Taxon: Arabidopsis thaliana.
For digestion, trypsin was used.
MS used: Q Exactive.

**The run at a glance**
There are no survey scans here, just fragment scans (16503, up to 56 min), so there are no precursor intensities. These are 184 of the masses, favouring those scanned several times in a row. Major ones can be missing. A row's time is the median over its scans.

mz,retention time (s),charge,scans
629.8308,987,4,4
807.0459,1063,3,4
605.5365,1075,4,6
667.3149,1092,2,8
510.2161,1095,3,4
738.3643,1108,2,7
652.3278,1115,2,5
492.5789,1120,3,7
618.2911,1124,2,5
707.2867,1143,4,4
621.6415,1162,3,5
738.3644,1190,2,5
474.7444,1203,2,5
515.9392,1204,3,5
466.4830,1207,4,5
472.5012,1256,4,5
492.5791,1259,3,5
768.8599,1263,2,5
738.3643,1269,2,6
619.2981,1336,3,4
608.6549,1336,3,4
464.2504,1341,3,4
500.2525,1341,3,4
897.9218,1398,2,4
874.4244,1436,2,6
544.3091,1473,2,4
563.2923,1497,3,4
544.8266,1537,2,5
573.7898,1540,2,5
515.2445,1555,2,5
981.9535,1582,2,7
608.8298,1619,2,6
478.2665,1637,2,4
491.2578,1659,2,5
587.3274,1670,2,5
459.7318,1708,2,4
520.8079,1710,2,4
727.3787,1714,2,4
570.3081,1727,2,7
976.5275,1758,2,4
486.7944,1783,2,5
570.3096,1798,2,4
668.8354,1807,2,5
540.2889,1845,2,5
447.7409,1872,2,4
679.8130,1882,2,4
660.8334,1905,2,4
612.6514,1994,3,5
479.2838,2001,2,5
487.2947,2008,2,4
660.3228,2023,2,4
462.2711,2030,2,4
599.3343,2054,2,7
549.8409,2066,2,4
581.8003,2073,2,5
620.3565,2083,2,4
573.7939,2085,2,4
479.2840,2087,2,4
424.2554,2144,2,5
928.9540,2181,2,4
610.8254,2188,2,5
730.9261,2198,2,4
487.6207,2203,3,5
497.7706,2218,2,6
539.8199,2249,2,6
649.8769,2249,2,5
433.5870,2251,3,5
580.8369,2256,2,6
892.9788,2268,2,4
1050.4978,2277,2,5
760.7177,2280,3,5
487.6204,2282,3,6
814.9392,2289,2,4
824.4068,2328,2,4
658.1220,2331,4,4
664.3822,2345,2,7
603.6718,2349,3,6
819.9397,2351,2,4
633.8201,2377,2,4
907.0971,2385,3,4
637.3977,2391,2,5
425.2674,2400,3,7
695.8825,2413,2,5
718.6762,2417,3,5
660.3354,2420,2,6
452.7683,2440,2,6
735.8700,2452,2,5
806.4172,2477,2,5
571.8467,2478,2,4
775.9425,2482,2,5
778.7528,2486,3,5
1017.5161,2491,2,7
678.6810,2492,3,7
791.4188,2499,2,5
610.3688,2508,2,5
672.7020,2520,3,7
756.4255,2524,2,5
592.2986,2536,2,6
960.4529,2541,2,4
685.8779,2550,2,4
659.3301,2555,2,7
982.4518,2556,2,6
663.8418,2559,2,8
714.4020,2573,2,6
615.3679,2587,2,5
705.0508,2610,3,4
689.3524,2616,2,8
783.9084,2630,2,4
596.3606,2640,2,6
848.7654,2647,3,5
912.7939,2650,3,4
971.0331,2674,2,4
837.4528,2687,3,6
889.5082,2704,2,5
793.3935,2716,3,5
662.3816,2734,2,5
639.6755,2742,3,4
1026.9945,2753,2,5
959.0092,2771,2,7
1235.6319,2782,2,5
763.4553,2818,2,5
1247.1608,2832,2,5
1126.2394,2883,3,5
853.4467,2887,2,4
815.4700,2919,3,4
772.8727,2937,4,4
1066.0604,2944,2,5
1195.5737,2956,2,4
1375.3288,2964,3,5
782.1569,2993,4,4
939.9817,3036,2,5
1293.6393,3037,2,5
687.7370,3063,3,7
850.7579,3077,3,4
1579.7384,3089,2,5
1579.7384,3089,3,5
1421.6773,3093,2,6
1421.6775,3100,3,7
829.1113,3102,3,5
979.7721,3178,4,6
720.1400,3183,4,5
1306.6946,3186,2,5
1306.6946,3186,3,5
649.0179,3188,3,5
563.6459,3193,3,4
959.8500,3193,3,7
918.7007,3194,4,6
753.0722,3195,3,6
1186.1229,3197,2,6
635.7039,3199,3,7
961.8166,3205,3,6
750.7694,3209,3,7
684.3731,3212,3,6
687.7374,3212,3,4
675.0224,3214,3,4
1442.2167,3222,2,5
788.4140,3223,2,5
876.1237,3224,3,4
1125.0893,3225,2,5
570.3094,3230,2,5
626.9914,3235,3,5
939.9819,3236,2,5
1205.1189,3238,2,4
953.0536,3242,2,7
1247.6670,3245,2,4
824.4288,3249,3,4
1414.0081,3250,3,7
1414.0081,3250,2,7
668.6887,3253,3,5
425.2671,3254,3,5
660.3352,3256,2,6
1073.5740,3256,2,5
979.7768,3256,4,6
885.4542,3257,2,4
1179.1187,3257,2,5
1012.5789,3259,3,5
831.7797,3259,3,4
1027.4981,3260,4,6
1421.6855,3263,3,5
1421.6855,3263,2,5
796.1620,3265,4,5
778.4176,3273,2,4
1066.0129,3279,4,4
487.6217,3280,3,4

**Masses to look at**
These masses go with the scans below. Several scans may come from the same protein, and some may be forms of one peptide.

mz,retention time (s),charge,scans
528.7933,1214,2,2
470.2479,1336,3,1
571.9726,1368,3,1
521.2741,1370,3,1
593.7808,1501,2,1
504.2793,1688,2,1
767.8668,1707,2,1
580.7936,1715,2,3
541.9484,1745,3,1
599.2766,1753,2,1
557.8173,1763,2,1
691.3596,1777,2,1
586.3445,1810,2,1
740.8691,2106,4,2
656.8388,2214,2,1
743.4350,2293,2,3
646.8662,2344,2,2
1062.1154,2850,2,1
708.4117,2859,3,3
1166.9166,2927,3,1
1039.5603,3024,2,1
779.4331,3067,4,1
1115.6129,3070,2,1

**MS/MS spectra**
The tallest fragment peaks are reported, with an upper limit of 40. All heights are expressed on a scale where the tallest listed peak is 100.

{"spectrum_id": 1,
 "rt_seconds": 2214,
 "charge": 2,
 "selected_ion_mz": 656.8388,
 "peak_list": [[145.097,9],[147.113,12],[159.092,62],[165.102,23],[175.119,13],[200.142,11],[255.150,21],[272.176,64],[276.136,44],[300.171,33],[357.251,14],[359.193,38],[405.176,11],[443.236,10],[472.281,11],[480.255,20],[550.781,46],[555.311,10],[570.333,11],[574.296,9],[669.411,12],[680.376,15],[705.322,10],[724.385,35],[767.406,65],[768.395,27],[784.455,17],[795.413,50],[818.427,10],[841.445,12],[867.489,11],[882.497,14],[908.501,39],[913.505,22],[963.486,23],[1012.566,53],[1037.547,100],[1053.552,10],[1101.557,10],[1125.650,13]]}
Ranked matches: {"FQELAMIYAAR": "very high, 99%"}
Fragment matches: 175.12 [y1], 480.26 [y4], 724.39 [y6], 795.41 [y7], 908.50 [y8], 1037.55 [y9], 276.14 [b2], 405.18 [b3], 300.17 [y3-NH3], 574.30 [y10-H2O 2+]

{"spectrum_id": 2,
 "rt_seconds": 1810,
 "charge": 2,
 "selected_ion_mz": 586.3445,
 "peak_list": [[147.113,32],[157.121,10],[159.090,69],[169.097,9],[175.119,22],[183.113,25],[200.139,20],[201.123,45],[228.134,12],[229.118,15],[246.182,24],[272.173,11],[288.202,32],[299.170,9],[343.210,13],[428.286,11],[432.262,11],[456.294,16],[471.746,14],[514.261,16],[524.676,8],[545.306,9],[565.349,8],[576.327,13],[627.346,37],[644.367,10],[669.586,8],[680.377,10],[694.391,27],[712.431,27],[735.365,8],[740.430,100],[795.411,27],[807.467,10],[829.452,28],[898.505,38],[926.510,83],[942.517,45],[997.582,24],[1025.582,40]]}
Ranked matches: {"RVEEIIWVK": "very high, 99%"}
Fragment matches: 147.11 [y1], 246.18 [y2], 432.26 [y3], 514.26 [b4], 627.35 [b5], 740.43 [b6], 926.51 [b7], 1025.58 [b8], 898.51 [y7-H2O], 997.58 [y8-H2O], 712.43 [a6], 201.12 [int. VE-CO], 229.12 [int. VE], 159.09 [W immonium]

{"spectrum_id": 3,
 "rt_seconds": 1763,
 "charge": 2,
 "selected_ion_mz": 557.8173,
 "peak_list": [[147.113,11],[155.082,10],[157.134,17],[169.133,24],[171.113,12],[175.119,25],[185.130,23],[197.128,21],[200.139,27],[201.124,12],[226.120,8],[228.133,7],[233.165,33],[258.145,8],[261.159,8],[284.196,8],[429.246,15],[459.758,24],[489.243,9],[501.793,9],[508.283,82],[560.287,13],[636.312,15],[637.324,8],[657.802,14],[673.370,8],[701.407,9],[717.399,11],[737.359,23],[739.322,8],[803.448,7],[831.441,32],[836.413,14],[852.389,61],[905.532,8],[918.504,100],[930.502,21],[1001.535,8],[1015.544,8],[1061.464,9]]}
Ranked matches: {"LAVGTLMGPQK": "very high, 99%"}
Fragment matches: 147.11 [y1], 429.25 [y4], 560.29 [y5], 673.37 [y6], 831.44 [y8], 930.50 [y9], 185.13 [b2], 284.20 [b3], 258.15 [y2-NH3], 157.13 [a2], 228.13 [int. AVG]
Probable second peptide in the scan: FLDTFAQDR/2 at m/z 556.77, with 175.12 [y1], 261.16 [b2], 489.24 [y4], 636.31 [y5], 737.36 [y6], 852.39 [y7]

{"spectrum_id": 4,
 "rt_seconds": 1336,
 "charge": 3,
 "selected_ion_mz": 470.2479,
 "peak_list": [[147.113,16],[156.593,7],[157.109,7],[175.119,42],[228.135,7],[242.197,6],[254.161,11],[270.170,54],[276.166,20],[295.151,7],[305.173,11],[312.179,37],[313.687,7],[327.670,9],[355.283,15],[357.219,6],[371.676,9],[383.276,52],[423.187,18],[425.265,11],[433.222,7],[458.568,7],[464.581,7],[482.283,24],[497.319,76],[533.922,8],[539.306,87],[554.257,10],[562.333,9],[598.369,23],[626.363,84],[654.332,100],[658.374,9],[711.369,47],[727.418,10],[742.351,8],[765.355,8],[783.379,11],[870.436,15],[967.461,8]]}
Ranked matches: {"RLINEEDGGIHR": "very high, 99%"}
Fragment matches: 175.12 [y1], 312.18 [y2], 156.59 [y2 2+], 425.27 [y3], 482.28 [y4], 539.31 [y5], 654.33 [y6], 327.67 [y6 2+], 783.38 [y7], 383.28 [b3], 497.32 [b4], 626.36 [b5], 313.69 [b5 2+], 870.44 [b7], 157.11 [y1-H2O], 295.15 [y2-NH3], 765.36 [y7-H2O], 305.17 [b5-NH3 2+], 967.46 [b9-NH3], 242.20 [a2], 355.28 [a3], 598.37 [a5], 464.58 [precursor-NH3 3+], 228.14 [int. IN]

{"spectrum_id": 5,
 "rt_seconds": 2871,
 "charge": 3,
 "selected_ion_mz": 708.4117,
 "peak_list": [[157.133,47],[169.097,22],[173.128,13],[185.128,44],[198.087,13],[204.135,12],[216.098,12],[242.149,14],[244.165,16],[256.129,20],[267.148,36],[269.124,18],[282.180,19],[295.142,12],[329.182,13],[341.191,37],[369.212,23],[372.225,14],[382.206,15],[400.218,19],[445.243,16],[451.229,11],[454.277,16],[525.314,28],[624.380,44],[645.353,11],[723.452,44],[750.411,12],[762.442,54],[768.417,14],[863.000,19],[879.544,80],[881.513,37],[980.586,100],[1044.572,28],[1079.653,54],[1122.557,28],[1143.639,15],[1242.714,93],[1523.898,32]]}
Ranked matches: {"LAGSALSPAIYVTGVVVALHGK": "very high, 99%"}
Fragment matches: 204.14 [y2], 341.19 [y3], 454.28 [y4], 525.31 [y5], 624.38 [y6], 723.45 [y7], 879.54 [y9], 980.59 [y10], 1079.65 [y11], 1242.71 [y12], 1523.90 [y15], 762.44 [y15 2+], 185.13 [b2], 242.15 [b3], 329.18 [b4], 400.22 [b5], 768.42 [b9], 881.51 [b10], 1044.57 [b11], 1143.64 [b12], 382.21 [b5-H2O], 750.41 [b9-H2O], 157.13 [a2], 372.23 [a5], 169.10 [int. PA], 198.09 [int. AGS-H2O], 216.10 [int. AGS], 256.13 [int. SPA], 282.18 [int. PAI], 369.21 [int. ALSP], 445.24 [int. PAIY]

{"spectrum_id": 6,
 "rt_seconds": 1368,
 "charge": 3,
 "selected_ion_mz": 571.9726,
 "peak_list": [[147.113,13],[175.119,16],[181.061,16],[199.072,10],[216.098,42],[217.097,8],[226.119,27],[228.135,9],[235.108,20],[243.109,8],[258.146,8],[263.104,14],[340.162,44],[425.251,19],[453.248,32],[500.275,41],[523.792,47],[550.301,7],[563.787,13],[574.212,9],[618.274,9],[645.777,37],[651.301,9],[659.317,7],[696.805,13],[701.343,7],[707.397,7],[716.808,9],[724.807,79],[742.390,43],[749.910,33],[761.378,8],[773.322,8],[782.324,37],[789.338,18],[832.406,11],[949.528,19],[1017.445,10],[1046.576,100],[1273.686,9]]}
Ranked matches: {"SQPQNLPPQQAHQLK": "high, 90%"}
Fragment matches: 147.11 [y1], 949.53 [y8], 1046.58 [y9], 523.79 [y9 2+], 749.91 [y13 2+], 500.28 [y13 3+], 216.10 [b2], 199.07 [b2-NH3], 340.16 [int. PQN], 453.25 [int. PQNL], 550.30 [int. PQNLP]

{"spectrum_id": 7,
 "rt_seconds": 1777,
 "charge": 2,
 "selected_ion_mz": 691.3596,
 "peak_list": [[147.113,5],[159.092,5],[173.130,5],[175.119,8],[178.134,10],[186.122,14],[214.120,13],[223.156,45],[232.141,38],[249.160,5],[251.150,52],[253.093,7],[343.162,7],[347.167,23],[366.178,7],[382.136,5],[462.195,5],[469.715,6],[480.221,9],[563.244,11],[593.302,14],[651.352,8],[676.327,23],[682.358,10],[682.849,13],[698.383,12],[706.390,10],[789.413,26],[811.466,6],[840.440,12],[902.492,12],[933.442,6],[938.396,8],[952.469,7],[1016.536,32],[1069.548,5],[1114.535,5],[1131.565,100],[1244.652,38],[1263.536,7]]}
Ranked matches: {"HLDNLLLTDDGR": "very high, 99%"}
Fragment matches: 175.12 [y1], 232.14 [y2], 347.17 [y3], 462.20 [y4], 563.24 [y5], 676.33 [y6], 789.41 [y7], 902.49 [y8], 1016.54 [y9], 1131.57 [y10], 1244.65 [y11], 251.15 [b2], 366.18 [b3], 480.22 [b4], 593.30 [b5], 706.39 [b6], 1114.54 [y10-NH3], 223.16 [a2], 682.36 [precursor-H2O 2+], 682.85 [precursor-NH3 2+], 343.16 [int. LDN]

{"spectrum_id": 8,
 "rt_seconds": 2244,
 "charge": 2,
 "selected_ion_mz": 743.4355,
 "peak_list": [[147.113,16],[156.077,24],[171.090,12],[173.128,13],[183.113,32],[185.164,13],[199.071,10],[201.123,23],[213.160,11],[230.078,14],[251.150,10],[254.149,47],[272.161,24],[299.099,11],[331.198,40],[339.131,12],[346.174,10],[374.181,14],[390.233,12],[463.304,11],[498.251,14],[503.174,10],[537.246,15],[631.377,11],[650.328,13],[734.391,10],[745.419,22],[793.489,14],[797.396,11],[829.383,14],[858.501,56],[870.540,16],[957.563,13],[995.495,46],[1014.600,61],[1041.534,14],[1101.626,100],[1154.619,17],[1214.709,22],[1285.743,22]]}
Ranked matches: {"VTALSGVLNLQGSVK": "very high, 99%"}
Fragment matches: 147.11 [y1], 390.23 [y4], 631.38 [y6], 745.42 [y7], 858.50 [y8], 957.56 [y9], 1014.60 [y10], 1101.63 [y11], 1214.71 [y12], 1285.74 [y13], 201.12 [b2], 272.16 [b3], 183.11 [b2-H2O], 254.15 [b3-H2O], 173.13 [a2], 185.16 [int. VL-CO], 213.16 [int. VL]

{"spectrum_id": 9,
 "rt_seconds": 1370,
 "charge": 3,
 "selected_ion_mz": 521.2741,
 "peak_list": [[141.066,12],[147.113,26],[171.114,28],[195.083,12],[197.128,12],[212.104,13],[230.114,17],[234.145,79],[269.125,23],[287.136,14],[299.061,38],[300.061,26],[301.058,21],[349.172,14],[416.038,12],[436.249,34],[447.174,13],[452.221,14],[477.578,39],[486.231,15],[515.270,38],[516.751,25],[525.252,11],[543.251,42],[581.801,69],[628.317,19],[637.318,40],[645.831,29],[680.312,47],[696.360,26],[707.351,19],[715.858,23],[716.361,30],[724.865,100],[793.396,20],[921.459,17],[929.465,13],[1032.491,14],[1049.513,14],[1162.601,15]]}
Ranked matches: {"LGTQLQQLHGHDSK": "very high, 99%"}
Fragment matches: 147.11 [y1], 234.15 [y2], 349.17 [y3], 486.23 [y4], 543.25 [y5], 680.31 [y6], 793.40 [y7], 921.46 [y8], 1049.51 [y9], 1162.60 [y10], 581.80 [y10 2+], 645.83 [y11 2+], 696.36 [y12 2+], 724.87 [y13 2+], 171.11 [b2], 452.22 [y8-H2O 2+], 1032.49 [y9-NH3], 516.75 [y9-NH3 2+], 637.32 [y11-NH3 2+], 715.86 [y13-H2O 2+], 716.36 [y13-NH3 2+], 515.27 [precursor-H2O 3+], 212.10 [int. TQ-H2O], 230.11 [int. TQ], 269.13 [int. GTQ-H2O], 287.14 [int. GTQ], 447.17 [int. HGHD]

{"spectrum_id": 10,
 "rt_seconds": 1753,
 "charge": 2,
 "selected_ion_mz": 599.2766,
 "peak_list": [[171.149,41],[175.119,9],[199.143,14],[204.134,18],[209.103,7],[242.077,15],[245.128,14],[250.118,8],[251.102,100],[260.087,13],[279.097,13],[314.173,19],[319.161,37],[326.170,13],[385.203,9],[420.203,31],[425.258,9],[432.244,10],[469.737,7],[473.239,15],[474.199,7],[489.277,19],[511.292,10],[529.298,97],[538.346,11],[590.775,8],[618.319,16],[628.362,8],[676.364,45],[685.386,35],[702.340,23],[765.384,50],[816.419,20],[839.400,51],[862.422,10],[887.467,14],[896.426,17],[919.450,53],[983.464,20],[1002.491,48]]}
Ranked matches: {"DYGGEPFIDGK": "moderate, 75%", "DYGGEPFLDGK": "very low, 20%"}
Fragment matches under the best match: 204.13 [y2], 319.16 [y3], 432.24 [y4], 676.36 [y6], 862.42 [y8], 919.45 [y9], 279.10 [b2], 251.10 [a2], 473.24 [int. PFID]

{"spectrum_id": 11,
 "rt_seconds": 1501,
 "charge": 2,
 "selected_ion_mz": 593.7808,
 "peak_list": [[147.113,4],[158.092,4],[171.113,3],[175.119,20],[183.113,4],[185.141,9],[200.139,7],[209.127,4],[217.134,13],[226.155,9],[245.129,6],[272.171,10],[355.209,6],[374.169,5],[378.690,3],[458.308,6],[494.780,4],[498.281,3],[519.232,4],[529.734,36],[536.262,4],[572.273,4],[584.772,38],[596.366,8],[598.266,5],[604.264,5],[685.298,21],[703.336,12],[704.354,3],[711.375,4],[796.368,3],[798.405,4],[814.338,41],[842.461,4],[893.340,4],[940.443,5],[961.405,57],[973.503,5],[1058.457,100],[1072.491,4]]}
Ranked matches: {"KPFESYMER": "very high, 99%"}
Fragment matches: 175.12 [y1], 598.27 [y4], 685.30 [y5], 814.34 [y6], 961.41 [y7], 1058.46 [y8], 529.73 [y8 2+], 226.16 [b2], 158.09 [y1-NH3], 209.13 [b2-NH3], 355.21 [b3-H2O], 572.27 [b5-NH3], 584.77 [precursor-H2O 2+], 217.13 [int. PF-CO], 245.13 [int. PF], 374.17 [int. PFE]

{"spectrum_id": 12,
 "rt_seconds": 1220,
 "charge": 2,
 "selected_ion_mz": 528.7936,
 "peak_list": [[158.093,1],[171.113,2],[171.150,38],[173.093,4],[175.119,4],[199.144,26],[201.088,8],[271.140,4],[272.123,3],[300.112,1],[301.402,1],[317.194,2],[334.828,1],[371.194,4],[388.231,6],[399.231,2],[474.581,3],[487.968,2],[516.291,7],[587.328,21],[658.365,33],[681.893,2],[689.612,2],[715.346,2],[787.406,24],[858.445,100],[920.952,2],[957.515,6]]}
Ranked matches: {"VVAEAAQAAAR": "very high, 99%"}
Fragment matches: 175.12 [y1], 317.19 [y3], 388.23 [y4], 516.29 [y5], 587.33 [y6], 658.37 [y7], 787.41 [y8], 858.45 [y9], 957.52 [y10], 199.14 [b2], 158.09 [y1-NH3], 171.15 [a2], 171.11 [int. VA], 173.09 [int. AE-CO], 201.09 [int. AE], 271.14 [int. AAQ], 272.12 [int. AEA], 371.19 [int. VAEA]

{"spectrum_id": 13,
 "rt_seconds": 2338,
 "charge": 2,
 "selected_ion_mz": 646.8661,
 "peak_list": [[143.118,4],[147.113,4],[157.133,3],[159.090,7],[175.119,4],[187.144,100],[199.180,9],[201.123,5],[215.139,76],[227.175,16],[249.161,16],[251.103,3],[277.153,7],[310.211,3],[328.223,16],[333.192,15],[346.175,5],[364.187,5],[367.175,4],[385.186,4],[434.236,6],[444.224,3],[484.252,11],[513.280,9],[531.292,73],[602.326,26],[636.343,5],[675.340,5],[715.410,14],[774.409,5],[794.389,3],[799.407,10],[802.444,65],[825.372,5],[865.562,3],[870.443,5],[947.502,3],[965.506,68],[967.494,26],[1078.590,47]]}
Ranked matches: {"TLLYSLAPTWK": "very high, 99%"}
Fragment matches: 147.11 [y1], 333.19 [y2], 434.24 [y3], 531.29 [y4], 602.33 [y5], 715.41 [y6], 802.44 [y7], 965.51 [y8], 1078.59 [y9], 215.14 [b2], 328.22 [b3], 513.28 [y4-H2O], 947.50 [y8-H2O], 310.21 [b3-H2O], 187.14 [a2], 199.18 [int. LL-CO], 201.12 [int. SL], 227.18 [int. LL], 249.16 [int. LY-CO], 251.10 [int. YS], 277.15 [int. LY], 346.18 [int. LYS-H2O], 364.19 [int. LYS], 367.18 [int. PTW-H2O], 385.19 [int. PTW], 159.09 [W immonium]

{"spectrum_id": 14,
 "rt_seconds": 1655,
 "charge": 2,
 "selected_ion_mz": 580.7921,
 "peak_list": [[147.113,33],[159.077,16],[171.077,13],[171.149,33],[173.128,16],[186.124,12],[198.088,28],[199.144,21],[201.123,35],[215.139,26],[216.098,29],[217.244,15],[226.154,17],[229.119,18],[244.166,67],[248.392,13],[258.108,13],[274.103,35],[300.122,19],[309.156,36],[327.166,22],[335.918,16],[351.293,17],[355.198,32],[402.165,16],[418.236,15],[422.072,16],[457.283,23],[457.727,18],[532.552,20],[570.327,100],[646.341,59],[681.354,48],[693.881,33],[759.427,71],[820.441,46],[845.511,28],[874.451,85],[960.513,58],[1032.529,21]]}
Ranked matches: {"GASADILDAAEK": "very high, 99%"}
Fragment matches: 147.11 [y1], 418.24 [y4], 646.34 [y6], 759.43 [y7], 874.45 [y8], 1032.53 [y10], 216.10 [b3], 402.17 [b5], 198.09 [b3-H2O], 258.11 [int. DAA], 274.10 [int. SAD]

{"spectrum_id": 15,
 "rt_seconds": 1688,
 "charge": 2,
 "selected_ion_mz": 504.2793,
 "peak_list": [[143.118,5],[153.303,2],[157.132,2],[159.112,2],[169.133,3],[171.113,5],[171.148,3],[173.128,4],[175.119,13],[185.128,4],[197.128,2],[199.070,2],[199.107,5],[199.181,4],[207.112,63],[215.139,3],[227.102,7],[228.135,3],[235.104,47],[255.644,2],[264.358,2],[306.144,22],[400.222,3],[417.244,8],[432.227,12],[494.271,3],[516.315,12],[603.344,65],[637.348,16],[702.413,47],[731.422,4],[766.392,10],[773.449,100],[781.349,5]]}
Ranked matches: {"AYAVSVLER": "very high, 99%"}
Fragment matches: 175.12 [y1], 417.24 [y3], 516.32 [y4], 603.34 [y5], 702.41 [y6], 773.45 [y7], 235.10 [b2], 306.14 [b3], 400.22 [y3-NH3], 207.11 [a2], 143.12 [int. AV-CO], 171.11 [int. AV]

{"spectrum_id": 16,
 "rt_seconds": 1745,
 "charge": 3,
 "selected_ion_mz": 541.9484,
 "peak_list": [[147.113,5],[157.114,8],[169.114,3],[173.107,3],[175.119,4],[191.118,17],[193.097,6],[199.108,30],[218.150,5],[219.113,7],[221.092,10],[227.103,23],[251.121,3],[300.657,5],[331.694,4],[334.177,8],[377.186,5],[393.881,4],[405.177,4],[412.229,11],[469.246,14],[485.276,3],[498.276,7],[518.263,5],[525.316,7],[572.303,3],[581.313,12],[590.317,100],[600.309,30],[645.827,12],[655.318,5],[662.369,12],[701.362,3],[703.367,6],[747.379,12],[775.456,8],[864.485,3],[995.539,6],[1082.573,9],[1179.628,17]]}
Ranked matches: {"FAPEPSGYLHIGHAK": "very high, 99%"}
Fragment matches: 147.11 [y1], 218.15 [y2], 412.23 [y4], 525.32 [y5], 662.37 [y6], 331.69 [y6 2+], 775.46 [y7], 995.54 [y9], 498.28 [y9 2+], 1082.57 [y10], 1179.63 [y11], 590.32 [y11 2+], 703.37 [y13 2+], 469.25 [y13 3+], 219.11 [b2], 581.31 [y11-H2O 2+], 645.83 [y12-H2O 2+], 191.12 [a2], 193.10 [int. GY-CO], 199.11 [int. PE-CO], 221.09 [int. GY], 227.10 [int. PE], 334.18 [int. GYL], 405.18 [int. PSGY], 518.26 [int. PSGYL], 655.32 [int. PSGYLH]

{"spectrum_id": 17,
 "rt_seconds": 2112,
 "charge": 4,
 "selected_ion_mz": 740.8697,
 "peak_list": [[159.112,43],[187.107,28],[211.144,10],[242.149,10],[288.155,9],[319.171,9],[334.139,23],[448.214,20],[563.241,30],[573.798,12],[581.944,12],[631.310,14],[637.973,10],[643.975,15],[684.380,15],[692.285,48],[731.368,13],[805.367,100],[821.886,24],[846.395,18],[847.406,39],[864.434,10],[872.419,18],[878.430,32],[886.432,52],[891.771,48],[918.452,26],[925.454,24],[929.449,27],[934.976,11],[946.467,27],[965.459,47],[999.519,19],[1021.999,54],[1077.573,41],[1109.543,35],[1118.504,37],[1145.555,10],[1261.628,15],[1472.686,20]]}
Ranked matches: {"SVTPLVKPHNFMHPDDNLILEDESGR": "high, 90%"}
Fragment matches: 319.17 [y3], 448.21 [y4], 563.24 [y5], 692.29 [y6], 805.37 [y7], 918.45 [y8], 1472.69 [y13], 1118.50 [y19 2+], 891.77 [y23 3+], 925.45 [y24 3+], 187.11 [b2], 288.16 [b3], 965.46 [b17 2+], 643.98 [b17 3+], 1022.00 [b18 2+], 929.45 [b25 3+], 159.11 [a2], 211.14 [int. PL]

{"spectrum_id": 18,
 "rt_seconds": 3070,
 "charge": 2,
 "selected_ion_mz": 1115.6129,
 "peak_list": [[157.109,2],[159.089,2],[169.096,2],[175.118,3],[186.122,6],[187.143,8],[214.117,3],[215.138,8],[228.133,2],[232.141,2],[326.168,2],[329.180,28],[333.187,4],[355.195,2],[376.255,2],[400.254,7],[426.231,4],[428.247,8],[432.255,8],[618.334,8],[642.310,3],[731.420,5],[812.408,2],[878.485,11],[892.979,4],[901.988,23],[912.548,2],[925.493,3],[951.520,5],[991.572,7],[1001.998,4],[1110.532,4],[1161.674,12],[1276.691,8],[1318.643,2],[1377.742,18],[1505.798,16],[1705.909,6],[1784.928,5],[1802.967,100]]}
Ranked matches: {"TLNVPSLQTDGLIFLWVTGR": "very high, 99%"}
Fragment matches: 175.12 [y1], 232.14 [y2], 333.19 [y3], 432.26 [y4], 618.33 [y5], 731.42 [y6], 878.49 [y7], 991.57 [y8], 1161.67 [y10], 1276.69 [y11], 1377.74 [y12], 1505.80 [y13], 1705.91 [y15], 1802.97 [y16], 901.99 [y16 2+], 951.52 [y17 2+], 215.14 [b2], 329.18 [b3], 428.25 [b4], 157.11 [y1-H2O], 892.98 [y16-H2O 2+], 187.14 [a2], 400.25 [a4], 186.12 [int. NV-CO], 214.12 [int. NV], 228.13 [int. LN], 426.23 [int. PSLQ], 642.31 [int. PSLQTD], 159.09 [W immonium]

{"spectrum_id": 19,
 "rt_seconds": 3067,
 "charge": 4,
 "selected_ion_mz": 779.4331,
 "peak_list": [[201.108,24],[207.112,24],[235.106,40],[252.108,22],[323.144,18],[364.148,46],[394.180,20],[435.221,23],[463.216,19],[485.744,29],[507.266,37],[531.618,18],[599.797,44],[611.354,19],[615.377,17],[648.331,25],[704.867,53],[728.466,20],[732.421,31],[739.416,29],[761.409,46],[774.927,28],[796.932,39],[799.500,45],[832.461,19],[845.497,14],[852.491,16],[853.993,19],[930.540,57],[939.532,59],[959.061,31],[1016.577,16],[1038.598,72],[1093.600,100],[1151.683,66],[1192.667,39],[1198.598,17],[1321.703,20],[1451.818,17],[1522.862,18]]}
Ranked matches: {"GGHAALPQHTIDPILAASNVIVSLQHLVSR": "very high, 99%"}
Fragment matches: 611.35 [y5], 739.42 [y6], 852.49 [y7], 939.53 [y8], 1038.60 [y9], 1151.68 [y10], 1451.82 [y13], 1522.86 [y14], 853.99 [y16 2+], 959.06 [y18 2+], 1016.58 [y19 2+], 252.11 [b3], 323.14 [b4], 394.18 [b5], 507.27 [b6], 435.22 [b9 2+], 485.74 [b10 2+], 1198.60 [b12], 599.80 [b12 2+], 648.33 [b13 2+], 704.87 [b14 2+], 761.41 [b15 2+], 796.93 [b16 2+], 531.62 [b16 3+], 774.93 [precursor-H2O 4+]

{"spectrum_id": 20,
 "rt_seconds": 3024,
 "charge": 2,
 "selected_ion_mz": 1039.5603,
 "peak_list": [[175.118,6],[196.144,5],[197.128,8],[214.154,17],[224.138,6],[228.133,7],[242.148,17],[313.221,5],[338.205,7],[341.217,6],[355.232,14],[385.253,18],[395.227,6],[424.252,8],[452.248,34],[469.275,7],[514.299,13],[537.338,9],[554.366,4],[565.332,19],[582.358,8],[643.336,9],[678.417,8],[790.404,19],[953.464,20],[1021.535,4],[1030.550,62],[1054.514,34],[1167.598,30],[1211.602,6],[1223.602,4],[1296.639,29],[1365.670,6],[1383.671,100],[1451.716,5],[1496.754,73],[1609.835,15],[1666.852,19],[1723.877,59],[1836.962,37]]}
Ranked matches: {"QLLGGLLSELTYFEEPIR": "very high, 99%"}
Fragment matches: 175.12 [y1], 385.25 [y3], 514.30 [y4], 643.34 [y5], 790.40 [y6], 953.46 [y7], 1054.51 [y8], 1167.60 [y9], 1296.64 [y10], 1383.67 [y11], 1496.75 [y12], 1609.84 [y13], 1666.85 [y14], 1723.88 [y15], 1836.96 [y16], 242.15 [b2], 355.23 [b3], 469.28 [b5], 582.36 [b6], 1365.67 [y11-H2O], 224.14 [b2-H2O], 338.21 [b3-NH3], 395.23 [b4-NH3], 452.25 [b5-NH3], 565.33 [b6-NH3], 678.42 [b7-NH3], 214.15 [a2], 554.37 [a6], 1030.55 [precursor-H2O 2+], 228.13 [int. LGG], 341.22 [int. LLGG]

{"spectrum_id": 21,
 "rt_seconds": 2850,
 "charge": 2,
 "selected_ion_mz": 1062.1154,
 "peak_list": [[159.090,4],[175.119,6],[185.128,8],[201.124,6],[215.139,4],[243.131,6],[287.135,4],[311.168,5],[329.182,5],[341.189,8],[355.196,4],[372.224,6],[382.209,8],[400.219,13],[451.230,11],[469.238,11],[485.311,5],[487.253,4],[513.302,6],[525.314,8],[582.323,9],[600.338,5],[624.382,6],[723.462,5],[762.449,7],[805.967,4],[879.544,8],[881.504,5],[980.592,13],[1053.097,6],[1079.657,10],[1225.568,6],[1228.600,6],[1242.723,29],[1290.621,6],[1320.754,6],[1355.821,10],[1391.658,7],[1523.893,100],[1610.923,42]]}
The same neutral mass as scan 5, in a different charge state and at about the same time. Recurring here: scan 5's y5, y6, y9, y10, y11, y12, y15 and y15 2+.
Ranked matches: {"LAGSALSPAIYVTGVVVALHGK": "very high, 99%"}
Fragment matches: 341.19 [y3], 525.31 [y5], 624.38 [y6], 879.54 [y9], 980.59 [y10], 1079.66 [y11], 1242.72 [y12], 1355.82 [y13], 1523.89 [y15], 762.45 [y15 2+], 1610.92 [y16], 805.97 [y16 2+], 185.13 [b2], 329.18 [b4], 400.22 [b5], 513.30 [b6], 600.34 [b7], 881.50 [b10], 311.17 [b4-H2O], 382.21 [b5-H2O], 582.32 [b7-H2O], 372.22 [a5], 485.31 [a6], 1053.10 [precursor-H2O 2+], 201.12 [int. LS], 287.14 [int. AGSA]

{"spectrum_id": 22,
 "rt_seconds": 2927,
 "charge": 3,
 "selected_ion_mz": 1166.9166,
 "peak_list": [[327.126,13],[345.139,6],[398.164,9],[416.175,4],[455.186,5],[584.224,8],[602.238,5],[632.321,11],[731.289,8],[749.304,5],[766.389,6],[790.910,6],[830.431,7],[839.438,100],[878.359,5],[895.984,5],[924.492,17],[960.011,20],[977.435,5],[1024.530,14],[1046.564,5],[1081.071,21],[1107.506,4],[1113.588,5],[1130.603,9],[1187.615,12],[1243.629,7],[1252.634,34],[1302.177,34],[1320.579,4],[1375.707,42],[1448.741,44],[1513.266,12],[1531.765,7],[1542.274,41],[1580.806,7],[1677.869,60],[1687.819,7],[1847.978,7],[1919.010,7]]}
Ranked matches: {"ETNAGEFFVEDVLEAGLPPQIERPIDLQEDK": "very high, 99%"}
Fragment matches: 632.32 [y5], 1113.59 [y9], 1580.81 [y13], 790.91 [y13 2+], 1677.87 [y14], 839.44 [y14 2+], 895.98 [y15 2+], 1847.98 [y16], 924.49 [y16 2+], 1919.01 [y17], 960.01 [y17 2+], 1024.53 [y18 2+], 1081.07 [y19 2+], 1130.60 [y20 2+], 1252.63 [y22 2+], 1302.18 [y23 2+], 1375.71 [y24 2+], 1542.27 [y27 2+], 345.14 [b3], 416.18 [b4], 602.24 [b6], 749.30 [b7], 830.43 [y14-H2O 2+], 1243.63 [y22-H2O 2+], 327.13 [b3-H2O], 398.16 [b4-H2O], 455.19 [b5-H2O], 584.22 [b6-H2O], 731.29 [b7-H2O], 878.36 [b8-H2O], 977.44 [b9-H2O]

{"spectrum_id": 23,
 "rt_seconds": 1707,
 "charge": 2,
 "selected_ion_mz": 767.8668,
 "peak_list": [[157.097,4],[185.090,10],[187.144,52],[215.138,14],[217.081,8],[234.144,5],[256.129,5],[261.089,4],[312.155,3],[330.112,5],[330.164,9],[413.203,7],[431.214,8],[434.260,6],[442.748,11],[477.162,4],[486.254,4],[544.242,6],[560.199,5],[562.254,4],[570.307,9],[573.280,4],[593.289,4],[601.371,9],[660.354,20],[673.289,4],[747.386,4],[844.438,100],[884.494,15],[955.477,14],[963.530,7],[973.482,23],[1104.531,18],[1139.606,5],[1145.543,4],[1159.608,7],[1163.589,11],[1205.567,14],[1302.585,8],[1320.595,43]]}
Ranked matches: no confident match

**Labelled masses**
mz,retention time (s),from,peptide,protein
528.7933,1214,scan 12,VVAEAAQAAAR,At1g13930
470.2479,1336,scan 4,RLINEEDGGIHR,CLASP
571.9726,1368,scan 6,SQPQNLPPQQAHQLK,PB1 domain-containing protein (A0A654EQW2)
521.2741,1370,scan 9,LGTQLQQLHGHDSK,MTA
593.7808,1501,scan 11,KPFESYMER,CLASP
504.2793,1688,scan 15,AYAVSVLER,VPS34
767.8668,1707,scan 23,unknown,-
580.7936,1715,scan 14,GASADILDAAEK,At1g13930
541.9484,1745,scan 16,FAPEPSGYLHIGHAK,At5g26710
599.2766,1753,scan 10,DYGGEPFIDGK (I or L uncertain),MORF8
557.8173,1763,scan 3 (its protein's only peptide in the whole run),LAVGTLMGPQK,VIR (rests on one peptide)
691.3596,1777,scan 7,HLDNLLLTDDGR,VPS34
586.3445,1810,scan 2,RVEEIIWVK,MTA
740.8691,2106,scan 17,SVTPLVKPHNFMHPDDNLILEDESGR,POLD2
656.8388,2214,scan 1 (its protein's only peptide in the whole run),FQELAMIYAAR,NLP3 (rests on one peptide)
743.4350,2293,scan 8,VTALSGVLNLQGSVK,At5g26710
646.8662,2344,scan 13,TLLYSLAPTWK,POLD2
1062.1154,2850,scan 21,LAGSALSPAIYVTGVVVALHGK,POLD2
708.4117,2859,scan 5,LAGSALSPAIYVTGVVVALHGK,POLD2
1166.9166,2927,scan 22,ETNAGEFFVEDVLEAGLPPQIERPIDLQEDK,POLD2
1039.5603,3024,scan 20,QLLGGLLSELTYFEEPIR,VPS34
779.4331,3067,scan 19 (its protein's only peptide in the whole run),GGHAALPQHTIDPILAASNVIVSLQHLVSR,ILL4 (rests on one peptide)
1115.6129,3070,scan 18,TLNVPSLQTDGLIFLWVTGR,MTA

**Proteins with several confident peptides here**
- Scans 2, 9 and 18: 3 peptides of N(6)-adenosine-methyltransferase MT-A70-like (MTA, O82486). These scans cover residues 85-98, 503-522 and 538-546 of its 685 residues.
- Scans 4 and 11: 2 peptides of CLIP-associated protein (CLASP, Q8RWY6). These scans cover residues 498-509 and 869-877 of its 1439 residues.
- Scans 5, 13, 17, 21 and 22: 4 peptides of DNA polymerase delta small subunit (POLD2, O48520). These scans cover residues 48-58, 100-125 and 128-180 of its 440 residues.
- Scans 7, 15 and 20: 3 peptides of Phosphatidylinositol 3-kinase VPS34 (VPS34, P42339). These scans cover residues 369-377, 502-519 and 673-684 of its 814 residues.
- Scans 8 and 16: 2 peptides of Glutamate--tRNA ligase, cytoplasmic (At5g26710, O82462). These scans cover residues 218-232 and 605-619 of its 719 residues.
- Scans 12 and 14: 2 peptides of Nodulin-related protein 2 (At1g13930, Q9XI93). These scans cover residues 46-56 and 69-80 of its 155 residues.